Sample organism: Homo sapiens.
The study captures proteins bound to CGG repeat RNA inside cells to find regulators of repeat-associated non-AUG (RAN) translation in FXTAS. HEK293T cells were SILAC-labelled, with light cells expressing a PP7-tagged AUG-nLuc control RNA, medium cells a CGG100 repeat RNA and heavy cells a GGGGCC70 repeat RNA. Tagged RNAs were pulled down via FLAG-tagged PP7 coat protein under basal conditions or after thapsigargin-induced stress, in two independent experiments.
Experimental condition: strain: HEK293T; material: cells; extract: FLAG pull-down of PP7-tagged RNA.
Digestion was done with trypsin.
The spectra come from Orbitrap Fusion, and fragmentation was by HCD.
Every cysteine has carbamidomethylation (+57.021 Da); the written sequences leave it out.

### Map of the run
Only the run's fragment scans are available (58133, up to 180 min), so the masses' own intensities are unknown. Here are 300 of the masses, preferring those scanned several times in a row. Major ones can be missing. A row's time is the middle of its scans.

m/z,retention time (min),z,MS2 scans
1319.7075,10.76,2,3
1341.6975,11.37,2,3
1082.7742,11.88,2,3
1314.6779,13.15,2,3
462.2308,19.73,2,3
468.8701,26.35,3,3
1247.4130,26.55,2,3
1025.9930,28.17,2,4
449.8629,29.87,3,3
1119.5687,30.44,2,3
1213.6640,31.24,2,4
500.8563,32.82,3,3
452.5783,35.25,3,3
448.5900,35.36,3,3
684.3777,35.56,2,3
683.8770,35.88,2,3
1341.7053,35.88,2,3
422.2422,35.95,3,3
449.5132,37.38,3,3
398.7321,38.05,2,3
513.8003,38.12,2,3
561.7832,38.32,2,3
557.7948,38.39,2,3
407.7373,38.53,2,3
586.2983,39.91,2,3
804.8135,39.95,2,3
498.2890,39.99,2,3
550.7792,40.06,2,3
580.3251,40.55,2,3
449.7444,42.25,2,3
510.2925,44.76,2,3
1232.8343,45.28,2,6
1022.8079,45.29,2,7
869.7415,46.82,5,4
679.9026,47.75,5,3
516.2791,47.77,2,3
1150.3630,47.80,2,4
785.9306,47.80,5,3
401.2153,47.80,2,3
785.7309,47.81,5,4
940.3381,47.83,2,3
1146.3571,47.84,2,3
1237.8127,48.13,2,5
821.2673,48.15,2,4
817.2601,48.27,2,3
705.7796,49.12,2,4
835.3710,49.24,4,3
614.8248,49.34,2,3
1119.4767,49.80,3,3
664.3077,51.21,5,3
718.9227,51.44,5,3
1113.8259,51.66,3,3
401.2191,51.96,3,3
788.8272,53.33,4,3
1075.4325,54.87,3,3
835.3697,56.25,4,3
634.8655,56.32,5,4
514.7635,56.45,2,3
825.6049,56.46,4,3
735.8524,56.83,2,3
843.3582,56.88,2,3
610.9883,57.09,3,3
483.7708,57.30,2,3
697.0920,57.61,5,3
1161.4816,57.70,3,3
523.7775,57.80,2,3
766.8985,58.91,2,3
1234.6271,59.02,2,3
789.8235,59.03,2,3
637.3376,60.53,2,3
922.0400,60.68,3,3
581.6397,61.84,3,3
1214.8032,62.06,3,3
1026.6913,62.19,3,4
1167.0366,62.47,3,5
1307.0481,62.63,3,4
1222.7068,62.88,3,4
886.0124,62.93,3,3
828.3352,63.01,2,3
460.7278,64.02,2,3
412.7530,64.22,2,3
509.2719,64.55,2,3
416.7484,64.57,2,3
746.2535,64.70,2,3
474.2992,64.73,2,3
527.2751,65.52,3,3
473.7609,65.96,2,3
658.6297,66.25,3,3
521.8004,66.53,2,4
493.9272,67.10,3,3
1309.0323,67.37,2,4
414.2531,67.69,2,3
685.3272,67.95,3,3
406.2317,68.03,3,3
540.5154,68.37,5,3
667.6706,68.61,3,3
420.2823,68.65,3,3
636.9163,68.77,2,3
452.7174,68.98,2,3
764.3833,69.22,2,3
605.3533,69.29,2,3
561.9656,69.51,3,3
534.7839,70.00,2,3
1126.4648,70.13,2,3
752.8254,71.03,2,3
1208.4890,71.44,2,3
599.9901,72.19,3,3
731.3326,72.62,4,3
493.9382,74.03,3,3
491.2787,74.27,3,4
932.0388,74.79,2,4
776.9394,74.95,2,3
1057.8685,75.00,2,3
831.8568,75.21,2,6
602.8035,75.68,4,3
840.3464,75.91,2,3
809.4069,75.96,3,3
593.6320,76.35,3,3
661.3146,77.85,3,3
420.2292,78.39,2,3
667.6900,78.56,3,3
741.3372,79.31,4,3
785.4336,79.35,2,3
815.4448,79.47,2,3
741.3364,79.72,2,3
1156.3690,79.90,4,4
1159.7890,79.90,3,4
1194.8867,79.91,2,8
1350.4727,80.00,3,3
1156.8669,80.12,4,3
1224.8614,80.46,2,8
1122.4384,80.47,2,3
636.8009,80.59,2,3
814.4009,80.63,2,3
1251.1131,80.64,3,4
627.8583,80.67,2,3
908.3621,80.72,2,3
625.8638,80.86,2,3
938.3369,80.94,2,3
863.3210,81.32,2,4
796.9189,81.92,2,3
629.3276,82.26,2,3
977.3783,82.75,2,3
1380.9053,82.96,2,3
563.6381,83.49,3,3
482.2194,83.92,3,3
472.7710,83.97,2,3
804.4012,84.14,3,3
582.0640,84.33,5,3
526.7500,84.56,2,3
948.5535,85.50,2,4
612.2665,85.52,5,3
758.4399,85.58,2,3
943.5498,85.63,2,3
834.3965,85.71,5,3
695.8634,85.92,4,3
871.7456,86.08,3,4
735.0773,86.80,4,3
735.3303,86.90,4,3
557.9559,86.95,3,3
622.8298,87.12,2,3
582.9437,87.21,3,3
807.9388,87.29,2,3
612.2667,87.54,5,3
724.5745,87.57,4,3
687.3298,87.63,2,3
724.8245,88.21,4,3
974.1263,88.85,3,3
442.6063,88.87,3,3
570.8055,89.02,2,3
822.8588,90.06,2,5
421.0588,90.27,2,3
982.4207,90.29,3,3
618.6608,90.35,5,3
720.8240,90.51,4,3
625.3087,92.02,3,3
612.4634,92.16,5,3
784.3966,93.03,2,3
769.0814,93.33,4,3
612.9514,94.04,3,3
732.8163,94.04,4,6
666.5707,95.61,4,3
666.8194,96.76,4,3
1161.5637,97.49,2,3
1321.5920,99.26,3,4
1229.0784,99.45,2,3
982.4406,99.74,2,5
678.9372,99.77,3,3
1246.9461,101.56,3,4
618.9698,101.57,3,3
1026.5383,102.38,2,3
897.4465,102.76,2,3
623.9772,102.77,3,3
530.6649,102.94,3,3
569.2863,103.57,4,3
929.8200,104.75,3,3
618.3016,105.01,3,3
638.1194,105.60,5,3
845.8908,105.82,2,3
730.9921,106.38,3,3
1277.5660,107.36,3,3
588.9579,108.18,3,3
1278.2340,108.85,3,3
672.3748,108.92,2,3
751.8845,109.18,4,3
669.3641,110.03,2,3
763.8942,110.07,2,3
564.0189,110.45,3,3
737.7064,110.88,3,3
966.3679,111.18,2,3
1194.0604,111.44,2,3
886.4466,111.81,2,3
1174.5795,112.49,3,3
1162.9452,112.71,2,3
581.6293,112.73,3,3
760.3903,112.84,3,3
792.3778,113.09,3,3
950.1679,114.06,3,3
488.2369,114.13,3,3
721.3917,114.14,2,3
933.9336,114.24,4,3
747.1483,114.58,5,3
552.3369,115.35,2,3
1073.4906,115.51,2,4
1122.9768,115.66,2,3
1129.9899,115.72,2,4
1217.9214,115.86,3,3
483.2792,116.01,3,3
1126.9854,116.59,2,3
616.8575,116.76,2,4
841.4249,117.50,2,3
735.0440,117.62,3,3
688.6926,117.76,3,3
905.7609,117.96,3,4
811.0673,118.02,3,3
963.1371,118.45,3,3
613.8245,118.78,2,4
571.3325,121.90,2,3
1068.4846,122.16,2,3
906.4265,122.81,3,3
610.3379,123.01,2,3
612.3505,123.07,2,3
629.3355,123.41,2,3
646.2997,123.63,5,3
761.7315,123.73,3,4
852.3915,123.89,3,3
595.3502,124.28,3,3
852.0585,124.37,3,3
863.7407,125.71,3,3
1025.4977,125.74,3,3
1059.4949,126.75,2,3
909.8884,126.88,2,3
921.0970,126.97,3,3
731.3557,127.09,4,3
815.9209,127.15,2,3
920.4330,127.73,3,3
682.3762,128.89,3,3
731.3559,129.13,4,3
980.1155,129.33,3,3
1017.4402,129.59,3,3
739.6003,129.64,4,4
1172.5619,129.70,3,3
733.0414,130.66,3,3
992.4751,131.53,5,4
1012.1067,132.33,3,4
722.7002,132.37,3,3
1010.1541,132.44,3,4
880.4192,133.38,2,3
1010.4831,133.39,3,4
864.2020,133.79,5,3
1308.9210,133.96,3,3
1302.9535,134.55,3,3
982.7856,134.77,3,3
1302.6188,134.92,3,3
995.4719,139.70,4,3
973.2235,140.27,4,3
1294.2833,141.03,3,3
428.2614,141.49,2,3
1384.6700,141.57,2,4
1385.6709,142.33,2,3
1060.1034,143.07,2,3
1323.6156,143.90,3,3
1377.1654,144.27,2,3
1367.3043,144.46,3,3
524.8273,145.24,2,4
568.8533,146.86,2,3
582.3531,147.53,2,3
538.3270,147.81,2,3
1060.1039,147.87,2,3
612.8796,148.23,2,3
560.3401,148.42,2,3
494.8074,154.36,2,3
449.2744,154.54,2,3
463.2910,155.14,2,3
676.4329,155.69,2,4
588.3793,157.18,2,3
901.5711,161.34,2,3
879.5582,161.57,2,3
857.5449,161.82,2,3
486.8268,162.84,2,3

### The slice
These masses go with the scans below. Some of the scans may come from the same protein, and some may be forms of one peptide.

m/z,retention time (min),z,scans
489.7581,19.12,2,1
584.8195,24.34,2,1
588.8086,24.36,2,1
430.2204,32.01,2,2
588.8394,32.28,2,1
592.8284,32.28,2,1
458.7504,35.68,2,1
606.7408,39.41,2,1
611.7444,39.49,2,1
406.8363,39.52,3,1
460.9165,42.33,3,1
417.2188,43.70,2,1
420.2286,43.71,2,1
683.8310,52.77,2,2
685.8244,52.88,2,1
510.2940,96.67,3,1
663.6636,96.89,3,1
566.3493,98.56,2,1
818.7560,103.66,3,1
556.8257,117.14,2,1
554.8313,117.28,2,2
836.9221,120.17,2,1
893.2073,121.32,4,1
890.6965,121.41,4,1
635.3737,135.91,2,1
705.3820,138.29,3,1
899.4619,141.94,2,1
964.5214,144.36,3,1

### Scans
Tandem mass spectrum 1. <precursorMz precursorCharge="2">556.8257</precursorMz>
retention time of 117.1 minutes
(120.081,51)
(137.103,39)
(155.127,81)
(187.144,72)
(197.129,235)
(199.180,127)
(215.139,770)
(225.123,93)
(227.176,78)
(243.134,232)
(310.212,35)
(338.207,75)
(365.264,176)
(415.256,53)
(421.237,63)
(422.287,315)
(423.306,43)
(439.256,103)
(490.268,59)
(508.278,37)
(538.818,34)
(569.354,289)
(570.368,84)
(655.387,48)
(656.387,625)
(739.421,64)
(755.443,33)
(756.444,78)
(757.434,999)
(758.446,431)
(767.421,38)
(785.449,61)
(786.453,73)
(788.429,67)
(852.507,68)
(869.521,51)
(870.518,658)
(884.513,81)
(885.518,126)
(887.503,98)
Ranked matches:
1. ELLTSFGPLK(+8.01): high, 99%
From: Splicing factor U2AF 65 kDa subunit (U2AF2, P26368)
Peaks accounted for: 757.43 -> y7; 215.14 -> a2; 870.52 -> y8; 656.39 -> y6; 422.29 -> y4; 569.35 -> y5; 243.13 -> b2; 365.26 -> y3; 199.18 -> int. LL-CO; 439.26 -> b4-H2O; 225.12 -> b2-H2O; 155.13 -> y1; 227.18 -> int. LL; 338.21 -> b3-H2O; 852.51 -> y8-H2O; 739.42 -> y7-H2O; 415.26 -> int. LLTS; 120.08 -> imm(F)

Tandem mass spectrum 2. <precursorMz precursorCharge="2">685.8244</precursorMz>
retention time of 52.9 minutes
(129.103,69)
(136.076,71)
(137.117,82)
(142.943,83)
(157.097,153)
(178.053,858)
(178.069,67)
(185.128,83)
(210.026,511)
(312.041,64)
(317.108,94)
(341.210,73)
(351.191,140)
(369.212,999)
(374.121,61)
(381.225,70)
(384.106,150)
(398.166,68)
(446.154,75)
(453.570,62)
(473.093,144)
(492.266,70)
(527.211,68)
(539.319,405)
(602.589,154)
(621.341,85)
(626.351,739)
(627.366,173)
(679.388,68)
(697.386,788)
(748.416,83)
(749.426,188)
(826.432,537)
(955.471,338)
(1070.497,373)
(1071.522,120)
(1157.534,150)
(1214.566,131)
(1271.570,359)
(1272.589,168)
Ranked matches:
1. VGGSDEEASGIPSR(+10.01): high, 99%
From: Suppressor of SWI4 1 homolog (PPAN, Q9NQ55)
Peaks accounted for: 369.21 -> y3; 697.39 -> y7; 626.35 -> y6; 826.43 -> y8; 539.32 -> y5; 1070.50 -> y10; 1271.57 -> y13; 955.47 -> y9; 157.10 -> b2; 1157.53 -> y11; 1214.57 -> y12; 317.11 -> int. GGSD; 185.13 -> y1; 129.10 -> a2; 527.21 -> b6-H2O; 398.17 -> b5-H2O; 374.12 -> int. DEE

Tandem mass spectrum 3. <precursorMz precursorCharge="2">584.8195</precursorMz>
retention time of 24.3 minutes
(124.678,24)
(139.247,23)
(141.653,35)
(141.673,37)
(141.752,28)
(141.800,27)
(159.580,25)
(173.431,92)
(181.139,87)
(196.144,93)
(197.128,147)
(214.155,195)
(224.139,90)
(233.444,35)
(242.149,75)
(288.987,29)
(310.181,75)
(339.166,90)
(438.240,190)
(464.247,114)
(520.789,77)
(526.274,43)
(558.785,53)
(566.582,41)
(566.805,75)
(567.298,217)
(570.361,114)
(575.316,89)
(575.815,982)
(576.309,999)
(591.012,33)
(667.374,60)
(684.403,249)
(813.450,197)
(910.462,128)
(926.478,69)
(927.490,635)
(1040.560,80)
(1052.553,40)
Ranked matches:
1. QLNENK(+4.03)QER(+6.02): high, 99%
From: Splicing factor U2AF 65 kDa subunit (U2AF2, P26368)
Peaks accounted for: 576.31 -> parent-NH3 2+; 575.82 -> parent-H2O 2+; 927.49 -> y7; 684.40 -> y5; 813.45 -> y6; 214.16 -> a2; 438.24 -> y3; 910.46 -> y7-NH3; 464.25 -> y7 2+; 570.36 -> y4; 224.14 -> b2-H2O; 339.17 -> b3-NH3; 181.14 -> y1; 520.79 -> y8 2+; 310.18 -> y2; 242.15 -> b2; 667.37 -> y5-NH3

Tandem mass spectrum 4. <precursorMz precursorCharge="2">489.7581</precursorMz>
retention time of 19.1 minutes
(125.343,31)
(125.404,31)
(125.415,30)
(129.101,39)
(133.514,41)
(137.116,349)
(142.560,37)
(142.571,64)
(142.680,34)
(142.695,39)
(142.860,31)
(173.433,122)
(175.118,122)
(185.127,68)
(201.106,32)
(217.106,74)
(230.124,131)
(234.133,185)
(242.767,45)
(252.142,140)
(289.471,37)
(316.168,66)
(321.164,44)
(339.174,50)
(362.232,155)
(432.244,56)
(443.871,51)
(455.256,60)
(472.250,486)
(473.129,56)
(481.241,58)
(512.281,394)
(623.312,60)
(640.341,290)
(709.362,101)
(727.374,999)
Ranked matches:
1. DK(+8.01)SQGAQAR(+10.01): high, 99%
From: Suppressor of SWI4 1 homolog (PPAN, Q9NQ55)
Peaks accounted for: 727.37 -> y7; 512.28 -> y5; 640.34 -> y6; 234.13 -> b2-H2O; 252.14 -> b2; 709.36 -> y7-H2O; 185.13 -> y1; 623.31 -> y6-NH3; 455.26 -> y4; 481.24 -> parent-NH3 2+; 432.24 -> y8 2+; 339.17 -> b3; 321.16 -> b3-H2O

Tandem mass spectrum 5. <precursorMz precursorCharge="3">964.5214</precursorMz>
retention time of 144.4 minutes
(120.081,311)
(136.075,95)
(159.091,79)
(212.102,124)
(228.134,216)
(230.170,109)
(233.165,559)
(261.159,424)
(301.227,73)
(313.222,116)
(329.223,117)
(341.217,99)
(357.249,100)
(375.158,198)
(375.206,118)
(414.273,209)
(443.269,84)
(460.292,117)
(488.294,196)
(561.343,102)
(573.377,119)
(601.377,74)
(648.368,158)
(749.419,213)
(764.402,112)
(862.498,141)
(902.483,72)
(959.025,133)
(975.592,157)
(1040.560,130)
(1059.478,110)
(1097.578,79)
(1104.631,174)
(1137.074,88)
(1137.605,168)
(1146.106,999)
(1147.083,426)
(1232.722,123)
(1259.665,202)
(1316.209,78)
Ranked matches:
1. LFIGGLPNYLNDDQVKELLTSFGPLK: high, 99%
From: Splicing factor U2AF 65 kDa subunit (U2AF2, P26368)
Peaks accounted for: 1146.11 -> y20 2+; 233.17 -> a2; 261.16 -> b2; 120.08 -> imm(F); 228.13 -> int. LN; 749.42 -> y7; 414.27 -> y4; 1259.67 -> y23 2+; 488.29 -> b5; 1104.63 -> y10; 1137.61 -> y20-NH3 2+; 648.37 -> y6; 975.59 -> y9; 862.50 -> y8; 959.03 -> y17 2+; 1040.56 -> y18 2+; 212.10 -> int. PN; 1232.72 -> y11; 573.38 -> a6; 375.21 -> int. FIGG; 460.29 -> a5; 561.34 -> y5; 357.25 -> y3; 341.22 -> int. IGGL; 136.08 -> imm(Y); 1097.58 -> y19 2+; 1316.21 -> y24 2+; 601.38 -> b6; 902.48 -> y16 2+

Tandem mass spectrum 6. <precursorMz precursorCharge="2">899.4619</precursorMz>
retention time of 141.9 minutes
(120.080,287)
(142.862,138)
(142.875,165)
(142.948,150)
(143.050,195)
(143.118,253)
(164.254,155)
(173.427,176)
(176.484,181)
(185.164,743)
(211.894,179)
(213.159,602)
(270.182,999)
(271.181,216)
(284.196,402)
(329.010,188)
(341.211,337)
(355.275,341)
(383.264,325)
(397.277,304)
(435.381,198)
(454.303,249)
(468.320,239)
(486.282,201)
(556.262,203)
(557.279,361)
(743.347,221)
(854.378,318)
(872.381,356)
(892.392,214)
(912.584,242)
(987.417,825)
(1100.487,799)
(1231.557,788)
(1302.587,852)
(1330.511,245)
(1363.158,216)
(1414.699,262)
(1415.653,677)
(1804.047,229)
Ranked matches:
1. VLGILAMIDEGETDWK(+8.01): high, 99%
From: Inorganic pyrophosphatase (PPA1, Q15181)
Peaks accounted for: 270.18 -> b3; 1302.59 -> y11; 987.42 -> y8; 1100.49 -> y9; 1231.56 -> y10; 185.16 -> a2; 1415.65 -> y12; 213.16 -> b2; 284.20 -> int. LGI; 557.28 -> y4; 872.38 -> y7; 341.21 -> y2; 383.26 -> b4; 854.38 -> y7-H2O; 743.35 -> y6

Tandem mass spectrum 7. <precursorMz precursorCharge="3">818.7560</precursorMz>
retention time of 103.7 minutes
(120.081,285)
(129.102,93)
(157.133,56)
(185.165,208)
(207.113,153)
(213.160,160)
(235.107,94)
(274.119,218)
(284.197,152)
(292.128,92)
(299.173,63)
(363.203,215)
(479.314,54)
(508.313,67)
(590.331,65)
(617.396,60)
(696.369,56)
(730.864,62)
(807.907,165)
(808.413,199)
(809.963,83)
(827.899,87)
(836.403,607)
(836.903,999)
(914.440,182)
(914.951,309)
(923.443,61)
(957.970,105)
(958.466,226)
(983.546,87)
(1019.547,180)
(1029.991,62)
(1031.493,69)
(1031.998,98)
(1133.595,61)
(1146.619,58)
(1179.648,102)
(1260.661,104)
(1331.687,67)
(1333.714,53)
Ranked matches:
1. VIAINVDDPDAANYNDINDVK(+4.03)R(+6.02): fairly high, 90%
From: Inorganic pyrophosphatase (PPA1, Q15181)
Peaks accounted for: 185.17 -> a2; 808.41 -> y14 2+ M+1; 914.44 -> y16-NH3 2+; 807.91 -> y14 2+; 213.16 -> b2; 284.20 -> b3; 1260.66 -> y10; 983.55 -> y8; 1331.69 -> y11; 299.17 -> int. AIN; 1146.62 -> y9; 157.13 -> y2 2+

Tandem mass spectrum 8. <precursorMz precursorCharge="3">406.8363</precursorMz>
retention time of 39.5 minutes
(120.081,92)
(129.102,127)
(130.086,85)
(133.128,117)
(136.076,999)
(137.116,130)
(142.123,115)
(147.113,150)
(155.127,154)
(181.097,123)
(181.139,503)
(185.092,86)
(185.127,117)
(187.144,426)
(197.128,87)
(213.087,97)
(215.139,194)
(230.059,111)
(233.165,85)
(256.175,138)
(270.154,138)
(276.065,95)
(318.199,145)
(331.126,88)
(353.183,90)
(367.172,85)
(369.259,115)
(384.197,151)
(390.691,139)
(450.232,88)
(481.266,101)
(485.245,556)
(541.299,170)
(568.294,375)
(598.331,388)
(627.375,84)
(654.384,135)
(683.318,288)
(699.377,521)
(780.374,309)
Ranked matches:
1. YCDPDSYHR(+6.02): high, 99%
From: Splicing factor U2AF 65 kDa subunit (U2AF2, P26368)
Peaks accounted for: 136.08 -> imm(Y); 181.14 -> y1; 568.29 -> y4; 780.37 -> y6; 683.32 -> y5; 318.20 -> y2; 390.69 -> y6 2+; 481.27 -> y3

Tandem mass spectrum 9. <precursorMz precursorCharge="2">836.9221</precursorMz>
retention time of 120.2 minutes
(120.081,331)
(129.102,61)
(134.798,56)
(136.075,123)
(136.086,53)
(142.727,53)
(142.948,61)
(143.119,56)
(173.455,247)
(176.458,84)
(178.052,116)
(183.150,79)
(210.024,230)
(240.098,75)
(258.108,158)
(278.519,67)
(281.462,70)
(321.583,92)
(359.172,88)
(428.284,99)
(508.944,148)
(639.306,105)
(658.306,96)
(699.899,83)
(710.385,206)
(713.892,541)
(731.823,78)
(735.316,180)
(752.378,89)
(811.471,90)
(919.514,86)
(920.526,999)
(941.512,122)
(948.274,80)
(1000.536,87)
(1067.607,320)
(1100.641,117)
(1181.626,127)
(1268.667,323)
Ranked matches:
1. EGAFSNFPISEETIK(+4.03): fairly high, 90%
From: Nucleolar RNA helicase 2 (DDX21, Q9NR30) (or a close relative)
Peaks accounted for: 920.53 -> y8; 120.08 -> imm(F); 1268.67 -> y11; 1067.61 -> y9; 710.39 -> y6; 735.32 -> b7-H2O; 258.11 -> b3; 1181.63 -> y10; 359.17 -> int. NFP; 240.10 -> b3-H2O

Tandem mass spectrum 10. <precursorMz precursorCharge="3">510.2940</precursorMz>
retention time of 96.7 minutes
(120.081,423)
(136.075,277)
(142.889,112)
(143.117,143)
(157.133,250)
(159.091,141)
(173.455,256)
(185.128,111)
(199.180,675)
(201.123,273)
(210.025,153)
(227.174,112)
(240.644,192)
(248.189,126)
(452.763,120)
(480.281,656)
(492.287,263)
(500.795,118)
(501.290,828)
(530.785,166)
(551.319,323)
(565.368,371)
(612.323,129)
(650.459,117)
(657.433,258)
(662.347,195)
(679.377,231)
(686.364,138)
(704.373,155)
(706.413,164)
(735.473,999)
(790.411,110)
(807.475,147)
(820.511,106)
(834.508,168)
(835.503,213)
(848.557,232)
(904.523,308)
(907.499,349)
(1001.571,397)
Ranked matches:
1. LLDSVPPTAISHFK(+4.03): medium, 80%
2. something unlisted: very low, 20%
From: Nucleolar RNA helicase 2 (DDX21, Q9NR30), if the peptide is right
Peaks accounted for: 501.29 -> y9 2+; 199.18 -> a2; 480.28 -> int. PPTAI; 120.08 -> imm(F); 1001.57 -> y9; 904.52 -> y8; 492.29 -> y9-H2O 2+; 706.41 -> y6; 807.48 -> y7; 452.76 -> y8 2+; 227.17 -> b2

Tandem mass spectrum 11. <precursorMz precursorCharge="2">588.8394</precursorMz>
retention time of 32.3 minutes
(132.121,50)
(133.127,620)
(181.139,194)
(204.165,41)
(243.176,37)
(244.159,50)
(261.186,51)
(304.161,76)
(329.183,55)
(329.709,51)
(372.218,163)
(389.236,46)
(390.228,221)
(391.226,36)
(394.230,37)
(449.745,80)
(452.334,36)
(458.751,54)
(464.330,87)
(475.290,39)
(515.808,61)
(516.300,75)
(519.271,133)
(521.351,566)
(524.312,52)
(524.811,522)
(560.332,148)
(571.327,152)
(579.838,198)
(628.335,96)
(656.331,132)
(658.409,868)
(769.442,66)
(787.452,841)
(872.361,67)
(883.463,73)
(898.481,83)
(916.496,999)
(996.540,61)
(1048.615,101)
Ranked matches:
1. GAK(+4.03)EEHGGLIR(+6.02): high, 99%
From: Splicing factor U2AF 65 kDa subunit (U2AF2, P26368)
Peaks accounted for: 916.50 -> y8; 658.41 -> y6; 787.45 -> y7; 521.35 -> y5; 524.81 -> y9 2+; 390.23 -> b4; 579.84 -> parent-H2O 2+; 181.14 -> y1; 372.22 -> b4-H2O; 560.33 -> y10 2+; 519.27 -> b5; 656.33 -> b6; 1048.62 -> y9; 628.34 -> a6; 464.33 -> y4; 898.48 -> y8-H2O; 449.75 -> y8-H2O 2+; 516.30 -> y9-NH3 2+; 883.46 -> b9; 769.44 -> y7-H2O; 996.54 -> b10; 515.81 -> y9-H2O 2+; 458.75 -> y8 2+; 261.19 -> b3; 329.71 -> y6 2+; 244.16 -> b3-NH3; 204.17 -> int. AK(+4.03); 394.23 -> y7 2+; 243.18 -> b3-H2O

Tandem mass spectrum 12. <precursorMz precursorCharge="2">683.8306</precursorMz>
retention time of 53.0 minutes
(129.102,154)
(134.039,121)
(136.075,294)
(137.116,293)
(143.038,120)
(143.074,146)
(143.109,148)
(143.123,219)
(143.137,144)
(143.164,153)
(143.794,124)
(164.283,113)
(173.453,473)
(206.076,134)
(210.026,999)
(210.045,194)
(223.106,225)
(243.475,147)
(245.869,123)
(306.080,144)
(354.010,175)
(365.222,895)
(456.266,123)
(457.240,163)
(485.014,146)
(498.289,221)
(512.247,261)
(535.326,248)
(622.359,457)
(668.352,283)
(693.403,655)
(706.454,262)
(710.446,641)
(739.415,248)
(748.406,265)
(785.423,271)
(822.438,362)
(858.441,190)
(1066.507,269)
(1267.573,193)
Compared with scan 2, this peptide measures about 3.99 Da lighter. Shifted by that mass: scan 2's y3 to 365.22, y5 to 535.33, y6 to 622.36, y8 to 822.44, y10 to 1066.51.
Ranked matches:
1. VGGSDEEASGIPSR(+6.02): high, 99%
From: Suppressor of SWI4 1 homolog (PPAN, Q9NQ55)
Peaks accounted for: 365.22 -> y3; 622.36 -> y6; 822.44 -> y8; 1066.51 -> y10; 535.33 -> y5; 1267.57 -> y13; 129.10 -> a2

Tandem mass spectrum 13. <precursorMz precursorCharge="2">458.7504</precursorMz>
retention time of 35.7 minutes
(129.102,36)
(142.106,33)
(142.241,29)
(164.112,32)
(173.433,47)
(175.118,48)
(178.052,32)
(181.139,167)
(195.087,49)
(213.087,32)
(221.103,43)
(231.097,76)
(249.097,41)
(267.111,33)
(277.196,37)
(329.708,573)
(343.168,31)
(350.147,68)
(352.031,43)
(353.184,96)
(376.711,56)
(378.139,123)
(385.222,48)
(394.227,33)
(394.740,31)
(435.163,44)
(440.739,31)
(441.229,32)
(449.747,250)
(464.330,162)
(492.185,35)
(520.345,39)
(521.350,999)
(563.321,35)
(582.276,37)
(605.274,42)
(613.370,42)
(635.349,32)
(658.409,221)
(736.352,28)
Against scan 11, the neutral mass is about 260.18 Da lighter. Shared peaks include that scan's y1, y4, y5, y6, y6 2+ and y7 2+.
Ranked matches:
1. EEHGGLIR(+6.02): high, 99%
From: Splicing factor U2AF 65 kDa subunit (U2AF2, P26368)
Peaks accounted for: 521.35 -> y5; 329.71 -> y6 2+; 449.75 -> parent-H2O 2+; 658.41 -> y6; 181.14 -> y1; 464.33 -> y4; 378.14 -> b3-H2O; 231.10 -> a2; 195.09 -> int. HG; 385.22 -> y7-H2O 2+; 435.16 -> b4-H2O; 605.27 -> b6-H2O; 249.10 -> int. EH-H2O; 277.20 -> y2-NH3; 492.19 -> b5-H2O; 267.11 -> int. EH; 394.23 -> y7 2+; 164.11 -> y1-NH3

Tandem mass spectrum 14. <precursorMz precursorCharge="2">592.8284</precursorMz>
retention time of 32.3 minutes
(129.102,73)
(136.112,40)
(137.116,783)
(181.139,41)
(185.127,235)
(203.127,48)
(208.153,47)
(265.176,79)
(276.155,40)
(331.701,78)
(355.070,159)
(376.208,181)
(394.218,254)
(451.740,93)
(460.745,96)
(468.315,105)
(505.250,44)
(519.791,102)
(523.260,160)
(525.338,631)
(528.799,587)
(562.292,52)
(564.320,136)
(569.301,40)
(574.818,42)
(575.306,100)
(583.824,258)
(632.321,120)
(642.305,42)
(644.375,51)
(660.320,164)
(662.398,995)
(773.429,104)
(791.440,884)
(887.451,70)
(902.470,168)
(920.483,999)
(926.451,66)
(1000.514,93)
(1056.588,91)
Compared with scan 11, the neutral mass is about 7.98 Da heavier. Moved by the same mass, divided by the ion's charge: scan 11's y9 to 1056.59, y9 2+ to 528.80, y10 2+ to 564.32.
Ranked matches:
1. GAK(+8.01)EEHGGLIR(+10.01): high, 99%
From: Splicing factor U2AF 65 kDa subunit (U2AF2, P26368)
Peaks accounted for: 920.48 -> y8; 662.40 -> y6; 791.44 -> y7; 525.34 -> y5; 528.80 -> y9 2+; 583.82 -> parent-H2O 2+; 394.22 -> b4; 185.13 -> y1; 376.21 -> b4-H2O; 902.47 -> y8-H2O; 660.32 -> b6; 523.26 -> b5; 564.32 -> y10 2+; 632.32 -> a6; 468.32 -> y4; 773.43 -> y7-H2O; 519.79 -> y9-H2O 2+; 460.75 -> y8 2+; 451.74 -> y8-H2O 2+; 1056.59 -> y9; 265.18 -> b3; 331.70 -> y6 2+; 887.45 -> b9; 208.15 -> int. AK(+8.01); 505.25 -> b5-H2O; 642.31 -> b6-H2O

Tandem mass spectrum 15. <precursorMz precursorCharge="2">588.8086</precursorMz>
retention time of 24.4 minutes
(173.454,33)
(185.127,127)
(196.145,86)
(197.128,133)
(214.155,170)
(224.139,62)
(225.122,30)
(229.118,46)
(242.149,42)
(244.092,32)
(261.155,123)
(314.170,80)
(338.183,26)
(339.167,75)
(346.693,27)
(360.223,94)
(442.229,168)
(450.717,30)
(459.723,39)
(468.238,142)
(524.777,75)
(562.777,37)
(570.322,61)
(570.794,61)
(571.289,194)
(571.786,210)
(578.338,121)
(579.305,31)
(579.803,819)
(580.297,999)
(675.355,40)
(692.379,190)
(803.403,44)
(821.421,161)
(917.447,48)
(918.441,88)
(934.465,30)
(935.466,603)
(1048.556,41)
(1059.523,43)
Relative to scan 3, this peptide measures about 7.98 Da heavier. The peaks in common include that scan's b2. Moved by the same mass, divided by the ion's charge: that scan's y4 to 578.34, y5 to 692.38, y6 to 821.42, y7 to 935.47, y7 2+ to 468.24.
Ranked matches:
1. QLNENK(+8.01)QER(+10.01): high, 99%
From: Splicing factor U2AF 65 kDa subunit (U2AF2, P26368)
Peaks accounted for: 580.30 -> parent-NH3 2+; 579.80 -> parent-H2O 2+; 935.47 -> y7; 692.38 -> y5; 214.16 -> a2; 442.23 -> y3; 821.42 -> y6; 468.24 -> y7 2+; 185.13 -> y1; 578.34 -> y4; 918.44 -> y7-NH3; 314.17 -> y2; 339.17 -> b3-NH3; 524.78 -> y8 2+; 224.14 -> b2-H2O; 917.45 -> y7-H2O; 803.40 -> y6-H2O; 242.15 -> b2; 1048.56 -> y8; 675.36 -> y5-NH3; 459.72 -> y7-NH3 2+; 244.09 -> int. NE; 225.12 -> b2-NH3; 346.69 -> y5 2+; 338.18 -> b3-H2O

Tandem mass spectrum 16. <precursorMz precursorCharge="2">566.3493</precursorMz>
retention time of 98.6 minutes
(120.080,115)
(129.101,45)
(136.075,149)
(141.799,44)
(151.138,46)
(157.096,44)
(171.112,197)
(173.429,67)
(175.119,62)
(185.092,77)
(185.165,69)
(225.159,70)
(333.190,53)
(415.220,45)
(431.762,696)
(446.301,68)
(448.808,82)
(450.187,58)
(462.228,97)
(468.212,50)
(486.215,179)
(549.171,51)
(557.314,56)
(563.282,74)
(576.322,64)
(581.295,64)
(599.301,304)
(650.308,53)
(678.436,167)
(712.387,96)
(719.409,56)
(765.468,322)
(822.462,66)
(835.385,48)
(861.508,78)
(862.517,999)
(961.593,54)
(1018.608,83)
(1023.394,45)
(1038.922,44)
Ranked matches:
1. IGVPSATEIIK(+4.03): high, 99%
From: Nucleolar RNA helicase 2 (DDX21, Q9NR30)
Peaks accounted for: 862.52 -> y8; 431.76 -> y8 2+; 765.47 -> y7; 599.30 -> int. PSATEI; 171.11 -> b2; 678.44 -> y6; 1018.61 -> y10; 185.09 -> int. PS; 961.59 -> y9; 151.14 -> y1; 129.10 -> int. GV-CO; 415.22 -> int. ATEI; 157.10 -> int. GV

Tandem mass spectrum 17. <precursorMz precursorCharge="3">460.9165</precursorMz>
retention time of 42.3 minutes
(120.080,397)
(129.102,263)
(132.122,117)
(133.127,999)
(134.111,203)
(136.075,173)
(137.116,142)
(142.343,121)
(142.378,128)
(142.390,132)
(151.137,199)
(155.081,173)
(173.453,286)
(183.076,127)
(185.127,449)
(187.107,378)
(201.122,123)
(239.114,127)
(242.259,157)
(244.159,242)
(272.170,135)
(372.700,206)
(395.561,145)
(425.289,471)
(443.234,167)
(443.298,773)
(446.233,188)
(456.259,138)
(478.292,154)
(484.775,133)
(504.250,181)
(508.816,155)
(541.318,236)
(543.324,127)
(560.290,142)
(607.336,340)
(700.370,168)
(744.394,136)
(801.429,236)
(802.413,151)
Ranked matches:
1. EK(+4.03)LDFHEAQQK(+4.03): high, 99%
From: Zinc finger protein 638 (ZNF638, Q14966)
Peaks accounted for: 133.13 -> y1-H2O; 120.08 -> imm(F); 607.34 -> y5; 244.16 -> b2-H2O; 372.70 -> y6 2+; 134.11 -> y1-NH3; 151.14 -> y1; 446.23 -> y7 2+; 478.29 -> y4; 560.29 -> y9 2+; 744.39 -> y6

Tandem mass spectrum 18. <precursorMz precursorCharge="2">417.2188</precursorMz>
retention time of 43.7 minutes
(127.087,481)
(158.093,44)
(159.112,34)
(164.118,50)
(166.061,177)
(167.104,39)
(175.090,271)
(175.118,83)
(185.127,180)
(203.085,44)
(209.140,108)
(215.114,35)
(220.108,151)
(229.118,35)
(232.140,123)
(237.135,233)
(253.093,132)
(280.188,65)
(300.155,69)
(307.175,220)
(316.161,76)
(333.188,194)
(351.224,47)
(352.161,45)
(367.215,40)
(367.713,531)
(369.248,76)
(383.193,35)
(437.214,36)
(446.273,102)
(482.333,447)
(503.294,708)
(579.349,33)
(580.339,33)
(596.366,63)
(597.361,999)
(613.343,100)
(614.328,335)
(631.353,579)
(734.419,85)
Ranked matches:
1. AMQGLTGR: high, 99%
From: Splicing factor U2AF 65 kDa subunit (U2AF2, P26368)
Peaks accounted for: 503.29 -> y5; 631.35 -> y6; 614.33 -> y6-NH3; 175.09 -> a2; 307.18 -> y6-H2O 2+; 333.19 -> y3; 232.14 -> y2; 446.27 -> y4; 613.34 -> y6-H2O; 175.12 -> y1; 316.16 -> y3-NH3; 203.09 -> b2; 158.09 -> y1-NH3; 215.11 -> y2-NH3

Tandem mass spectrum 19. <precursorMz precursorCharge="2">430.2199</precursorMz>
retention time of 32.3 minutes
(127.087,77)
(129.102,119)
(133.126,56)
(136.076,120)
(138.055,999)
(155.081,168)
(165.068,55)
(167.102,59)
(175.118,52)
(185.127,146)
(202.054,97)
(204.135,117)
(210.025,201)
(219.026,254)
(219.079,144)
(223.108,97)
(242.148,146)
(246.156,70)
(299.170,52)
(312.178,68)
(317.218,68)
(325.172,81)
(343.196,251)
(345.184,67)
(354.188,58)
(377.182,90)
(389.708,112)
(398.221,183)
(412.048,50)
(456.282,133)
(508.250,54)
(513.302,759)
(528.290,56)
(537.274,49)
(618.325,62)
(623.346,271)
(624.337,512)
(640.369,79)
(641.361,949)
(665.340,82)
Ranked matches:
1. AM(+15.99)QGLTGR(+10.01): high, 99%
From: Splicing factor U2AF 65 kDa subunit (U2AF2, P26368)
Peaks accounted for: 641.36 -> y6; 513.30 -> y5; 624.34 -> y6-NH3; 623.35 -> y6-H2O; 343.20 -> y3; 398.22 -> parent-CH4SO 2+; 155.08 -> b2-CH4SO; 242.15 -> y2; 185.13 -> y1; 219.08 -> b2; 456.28 -> y4; 312.18 -> y6-H2O 2+; 299.17 -> int. QGL

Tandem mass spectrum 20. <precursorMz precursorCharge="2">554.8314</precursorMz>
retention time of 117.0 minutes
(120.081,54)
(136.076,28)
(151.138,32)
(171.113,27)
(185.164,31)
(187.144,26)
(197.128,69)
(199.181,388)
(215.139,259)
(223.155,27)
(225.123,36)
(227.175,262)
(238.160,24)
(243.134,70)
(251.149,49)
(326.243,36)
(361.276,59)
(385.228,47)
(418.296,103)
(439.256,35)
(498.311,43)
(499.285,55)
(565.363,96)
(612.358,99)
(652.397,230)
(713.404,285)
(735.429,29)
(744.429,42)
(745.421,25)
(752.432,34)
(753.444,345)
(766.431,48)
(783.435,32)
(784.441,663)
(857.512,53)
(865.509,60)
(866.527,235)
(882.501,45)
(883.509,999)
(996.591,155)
Compared with scan 1, the neutral mass is about 3.99 Da lighter. Shared peaks include scan 1's b2. Moved by the same mass: that scan's y1 to 151.14, y3 to 361.28, y4 to 418.30, y5 to 565.36, y6 to 652.40.
Ranked matches:
1. ELLTSFGPLK(+4.03): high, 99%
From: Splicing factor U2AF 65 kDa subunit (U2AF2, P26368)
Peaks accounted for: 753.44 -> y7; 215.14 -> a2; 866.53 -> y8; 652.40 -> y6; 418.30 -> y4; 565.36 -> y5; 243.13 -> b2; 361.28 -> y3; 120.08 -> imm(F); 225.12 -> b2-H2O; 439.26 -> b4-H2O; 151.14 -> y1; 735.43 -> y7-H2O

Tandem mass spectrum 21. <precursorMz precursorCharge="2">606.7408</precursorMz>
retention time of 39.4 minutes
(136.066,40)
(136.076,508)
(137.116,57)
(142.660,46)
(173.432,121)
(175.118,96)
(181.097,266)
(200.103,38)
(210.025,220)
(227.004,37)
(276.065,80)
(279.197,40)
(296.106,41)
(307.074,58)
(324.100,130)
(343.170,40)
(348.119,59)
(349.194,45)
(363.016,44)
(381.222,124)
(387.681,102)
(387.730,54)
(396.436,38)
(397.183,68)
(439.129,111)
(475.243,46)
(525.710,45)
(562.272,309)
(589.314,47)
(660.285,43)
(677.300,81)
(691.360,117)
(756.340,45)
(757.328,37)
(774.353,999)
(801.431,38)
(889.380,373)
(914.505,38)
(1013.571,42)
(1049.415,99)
Compared with scan 8, the neutral mass is about 6.02 Da lighter. Shifted by that mass: that scan's y1 to 175.12, y3 to 475.24, y4 to 562.27, y5 to 677.30, y6 to 774.35.
Ranked matches:
1. YCDPDSYHR: high, 99%
From: Splicing factor U2AF 65 kDa subunit (U2AF2, P26368)
Peaks accounted for: 774.35 -> y6; 136.08 -> imm(Y); 889.38 -> y7; 562.27 -> y4; 324.10 -> b2; 439.13 -> b3; 387.68 -> y6 2+; 1049.42 -> y8; 175.12 -> y1; 677.30 -> y5; 276.07 -> int. CD; 475.24 -> y3; 756.34 -> y6-H2O; 660.29 -> y5-NH3; 296.11 -> a2; 757.33 -> y6-NH3

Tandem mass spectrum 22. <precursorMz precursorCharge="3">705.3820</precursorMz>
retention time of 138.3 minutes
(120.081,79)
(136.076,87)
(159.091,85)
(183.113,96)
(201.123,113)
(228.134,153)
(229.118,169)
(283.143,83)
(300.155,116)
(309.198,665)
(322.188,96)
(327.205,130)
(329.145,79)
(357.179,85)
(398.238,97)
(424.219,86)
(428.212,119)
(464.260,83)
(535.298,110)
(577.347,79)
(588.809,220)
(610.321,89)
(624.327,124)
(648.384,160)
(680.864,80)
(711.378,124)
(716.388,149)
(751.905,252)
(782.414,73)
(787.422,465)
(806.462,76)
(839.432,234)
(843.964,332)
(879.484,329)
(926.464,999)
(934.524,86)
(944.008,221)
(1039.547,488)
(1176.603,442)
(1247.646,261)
Ranked matches:
1. GAVEALAAALAHISGATSVDQR(+6.02): high, 99%
From: Nucleolar RNA helicase 2 (DDX21, Q9NR30)
Peaks accounted for: 926.46 -> y9; 309.20 -> y2; 1039.55 -> y10; 787.42 -> y16 2+; 1176.60 -> y11; 843.96 -> y17 2+; 879.48 -> y18 2+; 1247.65 -> y12; 751.91 -> y15 2+; 839.43 -> y8; 944.01 -> y19 2+; 588.81 -> y11 2+; 229.12 -> int. VE; 228.13 -> b3; 716.39 -> y14 2+; 327.21 -> int. ALAA; 711.38 -> y6; 624.33 -> y12 2+; 428.21 -> b5; 300.16 -> int. AVE; 201.12 -> int. IS; 183.11 -> int. IS-H2O; 322.19 -> int. LAH; 610.32 -> y5; 424.22 -> y3; 357.18 -> b4; 680.86 -> y13 2+; 782.41 -> y7

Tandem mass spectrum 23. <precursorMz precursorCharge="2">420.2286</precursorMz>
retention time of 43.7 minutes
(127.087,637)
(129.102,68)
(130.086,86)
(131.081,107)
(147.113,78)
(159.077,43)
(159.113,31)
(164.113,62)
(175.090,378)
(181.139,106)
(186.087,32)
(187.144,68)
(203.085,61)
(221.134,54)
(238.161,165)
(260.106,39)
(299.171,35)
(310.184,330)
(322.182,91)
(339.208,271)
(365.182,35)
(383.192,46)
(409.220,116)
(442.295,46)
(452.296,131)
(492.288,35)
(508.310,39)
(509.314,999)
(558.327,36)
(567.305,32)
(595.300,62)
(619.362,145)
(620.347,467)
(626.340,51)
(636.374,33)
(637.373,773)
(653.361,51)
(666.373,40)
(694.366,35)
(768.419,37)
Against scan 18, the neutral mass is about 6.02 Da heavier. Shared peaks include that scan's b2. Shifted by that mass: scan 18's y1 to 181.14, y2 to 238.16, y3 to 339.21, y4 to 452.30, y5 to 509.31.
Ranked matches:
1. AMQGLTGR(+6.02): high, 99%
From: Splicing factor U2AF 65 kDa subunit (U2AF2, P26368)
Peaks accounted for: 509.31 -> y5; 637.37 -> y6; 620.35 -> y6-NH3; 175.09 -> a2; 310.18 -> y6-H2O 2+; 339.21 -> y3; 238.16 -> y2; 619.36 -> y6-H2O; 452.30 -> y4; 131.08 -> int. TG-CO; 181.14 -> y1; 322.18 -> y3-NH3; 164.11 -> y1-NH3; 203.09 -> b2; 221.13 -> y2-NH3; 159.08 -> int. TG; 260.11 -> int. MQ; 768.42 -> y7; 492.29 -> y5-NH3; 299.17 -> int. QGL; 186.09 -> int. QG

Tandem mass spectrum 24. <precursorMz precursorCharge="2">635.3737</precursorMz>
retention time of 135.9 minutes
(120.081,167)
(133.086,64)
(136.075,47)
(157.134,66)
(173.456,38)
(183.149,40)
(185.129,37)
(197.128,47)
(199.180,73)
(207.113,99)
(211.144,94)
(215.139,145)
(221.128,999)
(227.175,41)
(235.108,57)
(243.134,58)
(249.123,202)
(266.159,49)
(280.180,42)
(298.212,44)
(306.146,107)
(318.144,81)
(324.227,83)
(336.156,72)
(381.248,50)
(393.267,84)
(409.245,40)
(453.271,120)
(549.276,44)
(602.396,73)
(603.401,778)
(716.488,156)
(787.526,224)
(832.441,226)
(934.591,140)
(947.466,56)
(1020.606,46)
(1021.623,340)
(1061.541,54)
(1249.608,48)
Ranked matches:
1. TFSFAIPLIEK(+4.03): high, 99%
From: Nucleolar RNA helicase 2 (DDX21, Q9NR30)
Peaks accounted for: 221.13 -> a2; 603.40 -> y5; 1021.62 -> y9; 787.53 -> y7; 249.12 -> b2; 120.08 -> imm(F); 716.49 -> y6; 215.14 -> int. IE-CO; 934.59 -> y8; 453.27 -> int. PLIE; 306.15 -> int. SFA; 207.11 -> int. FS-CO; 211.14 -> int. IP; 393.27 -> y3; 324.23 -> int. IPL; 318.14 -> b3-H2O; 199.18 -> int. LI-CO; 336.16 -> b3; 157.13 -> int. AI-CO; 243.13 -> int. IE; 235.11 -> int. FS; 280.18 -> y2; 227.18 -> int. LI; 183.15 -> int. IP-CO; 185.13 -> int. AI

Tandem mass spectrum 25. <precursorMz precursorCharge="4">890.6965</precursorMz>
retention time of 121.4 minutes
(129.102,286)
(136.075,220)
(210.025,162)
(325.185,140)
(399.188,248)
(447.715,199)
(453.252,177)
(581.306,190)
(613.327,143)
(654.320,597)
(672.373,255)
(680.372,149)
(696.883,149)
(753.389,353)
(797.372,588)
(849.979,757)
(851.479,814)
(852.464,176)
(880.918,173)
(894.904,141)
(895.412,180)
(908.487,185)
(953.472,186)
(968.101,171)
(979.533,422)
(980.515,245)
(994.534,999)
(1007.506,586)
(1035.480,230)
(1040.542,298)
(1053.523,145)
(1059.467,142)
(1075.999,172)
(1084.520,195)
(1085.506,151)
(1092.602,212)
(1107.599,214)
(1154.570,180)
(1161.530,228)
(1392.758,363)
Ranked matches:
1. RPHDYQPLPGMSENPSVYVPGVVSTVVPDSAHK: fairly high, 90%
From: Splicing factor U2AF 65 kDa subunit (U2AF2, P26368)
Peaks accounted for: 654.32 -> y6; 797.37 -> b6; 1007.51 -> b8; 1392.76 -> y14; 753.39 -> y7; 1040.54 -> y10; 129.10 -> y1-H2O; 399.19 -> b6 2+; 136.08 -> imm(Y); 447.72 -> b7 2+; 1084.52 -> b19 2+; 895.41 -> b16-NH3 2+; 852.46 -> y8; 1076.00 -> b19-NH3 2+; 696.88 -> y14 2+; 894.90 -> b16-H2O 2+

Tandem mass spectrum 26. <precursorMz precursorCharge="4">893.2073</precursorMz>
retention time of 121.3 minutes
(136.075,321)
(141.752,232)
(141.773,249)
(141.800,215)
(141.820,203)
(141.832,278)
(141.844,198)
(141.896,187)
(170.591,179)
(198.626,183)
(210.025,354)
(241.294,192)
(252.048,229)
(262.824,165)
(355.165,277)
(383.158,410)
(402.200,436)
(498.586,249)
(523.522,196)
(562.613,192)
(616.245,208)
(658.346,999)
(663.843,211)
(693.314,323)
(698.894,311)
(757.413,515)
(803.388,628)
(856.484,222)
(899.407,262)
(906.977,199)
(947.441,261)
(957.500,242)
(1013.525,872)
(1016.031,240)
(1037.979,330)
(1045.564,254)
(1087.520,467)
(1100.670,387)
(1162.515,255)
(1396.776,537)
Ranked matches:
1. R(+6.02)PHDYQPLPGMSENPSVYVPGVVSTVVPDSAHK(+4.03): low, 60%
2. something unlisted: low, 40%
From: Splicing factor U2AF 65 kDa subunit (U2AF2, P26368), if the peptide is right
Peaks accounted for: 658.35 -> y6; 1013.53 -> b8; 803.39 -> b6; 1396.78 -> y14; 757.41 -> y7; 1087.52 -> b19 2+; 402.20 -> b6 2+; 1037.98 -> b18 2+; 136.08 -> imm(Y); 698.89 -> y14 2+; 947.44 -> b17-H2O 2+; 856.48 -> y8

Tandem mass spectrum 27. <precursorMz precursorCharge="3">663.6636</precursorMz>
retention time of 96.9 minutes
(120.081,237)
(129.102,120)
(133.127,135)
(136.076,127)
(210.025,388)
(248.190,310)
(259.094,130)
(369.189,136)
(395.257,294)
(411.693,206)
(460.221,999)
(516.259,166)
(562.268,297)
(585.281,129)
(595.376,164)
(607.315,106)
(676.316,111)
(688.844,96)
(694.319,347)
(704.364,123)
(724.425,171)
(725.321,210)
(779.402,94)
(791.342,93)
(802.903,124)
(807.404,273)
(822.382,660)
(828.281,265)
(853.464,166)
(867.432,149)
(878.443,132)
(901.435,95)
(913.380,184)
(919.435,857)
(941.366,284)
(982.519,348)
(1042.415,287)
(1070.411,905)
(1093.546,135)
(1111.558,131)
Ranked matches:
1. SDK(+4.03)TEEIAEEEETVFPK(+4.03): high, 99%
From: Nucleolar RNA helicase 2 (DDX21, Q9NR30)
Peaks accounted for: 982.52 -> y8; 694.32 -> b6; 248.19 -> y2; 395.26 -> y3; 807.40 -> b7; 120.08 -> imm(F); 724.43 -> y6; 853.46 -> y7; 595.38 -> y5; 1093.55 -> y9-H2O; 133.13 -> y1-H2O; 878.44 -> b8; 1111.56 -> y9; 676.32 -> b6-H2O

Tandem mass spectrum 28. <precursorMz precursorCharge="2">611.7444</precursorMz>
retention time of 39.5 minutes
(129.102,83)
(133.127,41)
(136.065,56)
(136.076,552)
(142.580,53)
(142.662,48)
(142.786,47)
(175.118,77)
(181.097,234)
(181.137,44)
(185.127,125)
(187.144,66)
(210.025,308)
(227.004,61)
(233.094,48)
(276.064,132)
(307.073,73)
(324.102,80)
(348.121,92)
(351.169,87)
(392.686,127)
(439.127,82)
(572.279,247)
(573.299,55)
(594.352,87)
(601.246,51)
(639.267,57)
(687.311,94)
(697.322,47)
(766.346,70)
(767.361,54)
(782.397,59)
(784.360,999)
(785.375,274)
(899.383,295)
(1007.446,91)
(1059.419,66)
Compared with scan 21, this peptide measures about 10.01 Da heavier. Recurring here: scan 21's b2 and b3. Shifted by that mass, divided by the ion's charge: scan 21's y1 to 185.13, y4 to 572.28, y5 to 687.31, y6 to 784.36, y6 2+ to 392.69.
Ranked matches:
1. YCDPDSYHR(+10.01): high, 99%
From: Splicing factor U2AF 65 kDa subunit (U2AF2, P26368)
Peaks accounted for: 784.36 -> y6; 136.08 -> imm(Y); 899.38 -> y7; 572.28 -> y4; 276.06 -> int. CD; 392.69 -> y6 2+; 185.13 -> y1; 687.31 -> y5; 439.13 -> b3; 324.10 -> b2; 766.35 -> y6-H2O; 1059.42 -> y8

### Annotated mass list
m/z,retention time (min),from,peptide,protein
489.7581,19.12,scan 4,DK(+8.01)SQGAQAR(+10.01),PPAN
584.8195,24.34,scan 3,QLNENK(+4.03)QER(+6.02),U2AF2
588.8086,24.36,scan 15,QLNENK(+8.01)QER(+10.01),U2AF2
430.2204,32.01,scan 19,AM(+15.99)QGLTGR(+10.01),U2AF2
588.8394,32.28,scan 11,GAK(+4.03)EEHGGLIR(+6.02),U2AF2
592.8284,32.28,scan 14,GAK(+8.01)EEHGGLIR(+10.01),U2AF2
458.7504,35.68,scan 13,EEHGGLIR(+6.02),U2AF2
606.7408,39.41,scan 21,YCDPDSYHR,U2AF2
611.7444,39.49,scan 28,YCDPDSYHR(+10.01),U2AF2
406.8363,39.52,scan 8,YCDPDSYHR(+6.02),U2AF2
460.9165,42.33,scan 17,EK(+4.03)LDFHEAQQK(+4.03),ZNF638
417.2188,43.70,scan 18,AMQGLTGR,U2AF2
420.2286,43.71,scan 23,AMQGLTGR(+6.02),U2AF2
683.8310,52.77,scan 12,VGGSDEEASGIPSR(+6.02),PPAN
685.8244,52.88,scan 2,VGGSDEEASGIPSR(+10.01),PPAN
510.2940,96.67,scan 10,LLDSVPPTAISHFK(+4.03) (uncertain),"DDX21, if the peptide is right"
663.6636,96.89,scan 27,SDK(+4.03)TEEIAEEEETVFPK(+4.03),DDX21
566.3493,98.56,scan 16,IGVPSATEIIK(+4.03),DDX21
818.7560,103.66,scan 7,VIAINVDDPDAANYNDINDVK(+4.03)R(+6.02),PPA1
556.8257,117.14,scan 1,ELLTSFGPLK(+8.01),U2AF2
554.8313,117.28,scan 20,ELLTSFGPLK(+4.03),U2AF2
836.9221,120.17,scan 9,EGAFSNFPISEETIK(+4.03),DDX21 (or a close relative)
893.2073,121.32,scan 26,R(+6.02)PHDYQPLPGMSENPSVYVPGVVSTVVPDSAHK(+4.03) (uncertain),"U2AF2, if the peptide is right"
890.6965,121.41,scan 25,RPHDYQPLPGMSENPSVYVPGVVSTVVPDSAHK,U2AF2
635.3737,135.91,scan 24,TFSFAIPLIEK(+4.03),DDX21
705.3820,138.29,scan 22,GAVEALAAALAHISGATSVDQR(+6.02),DDX21
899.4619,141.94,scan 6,VLGILAMIDEGETDWK(+8.01),PPA1
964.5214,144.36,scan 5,LFIGGLPNYLNDDQVKELLTSFGPLK,U2AF2

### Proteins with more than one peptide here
- Scans 1, 3, 5, 8, 11, 13, 14, 15, 18, 19, 20, 21, 23, 25 and 28: 8 peptides of Splicing factor U2AF 65 kDa subunit (U2AF2, P26368). These scans cover residues 10-18, 68-78, 228-286, 445-452 and 463-471 of its 475 residues. Scan 26 may belong here too.
- Scans 2, 4 and 12: 2 peptides of Suppressor of SWI4 1 homolog (PPAN, Q9NQ55). These scans cover residues 356-369 and 441-449 of its 473 residues.
- Scans 6 and 7: 2 peptides of Inorganic pyrophosphatase (PPA1, Q15181). These scans cover residues 140-177 of its 289 residues.
- Scans 9, 16, 22, 24 and 27: 5 peptides of Nucleolar RNA helicase 2 (DDX21, Q9NR30). These scans cover residues 38-54, 185-199, 237-247, 563-573 and 606-627 of its 783 residues. 1 of the peptides could also come from a close relative. Scan 10 may belong here too.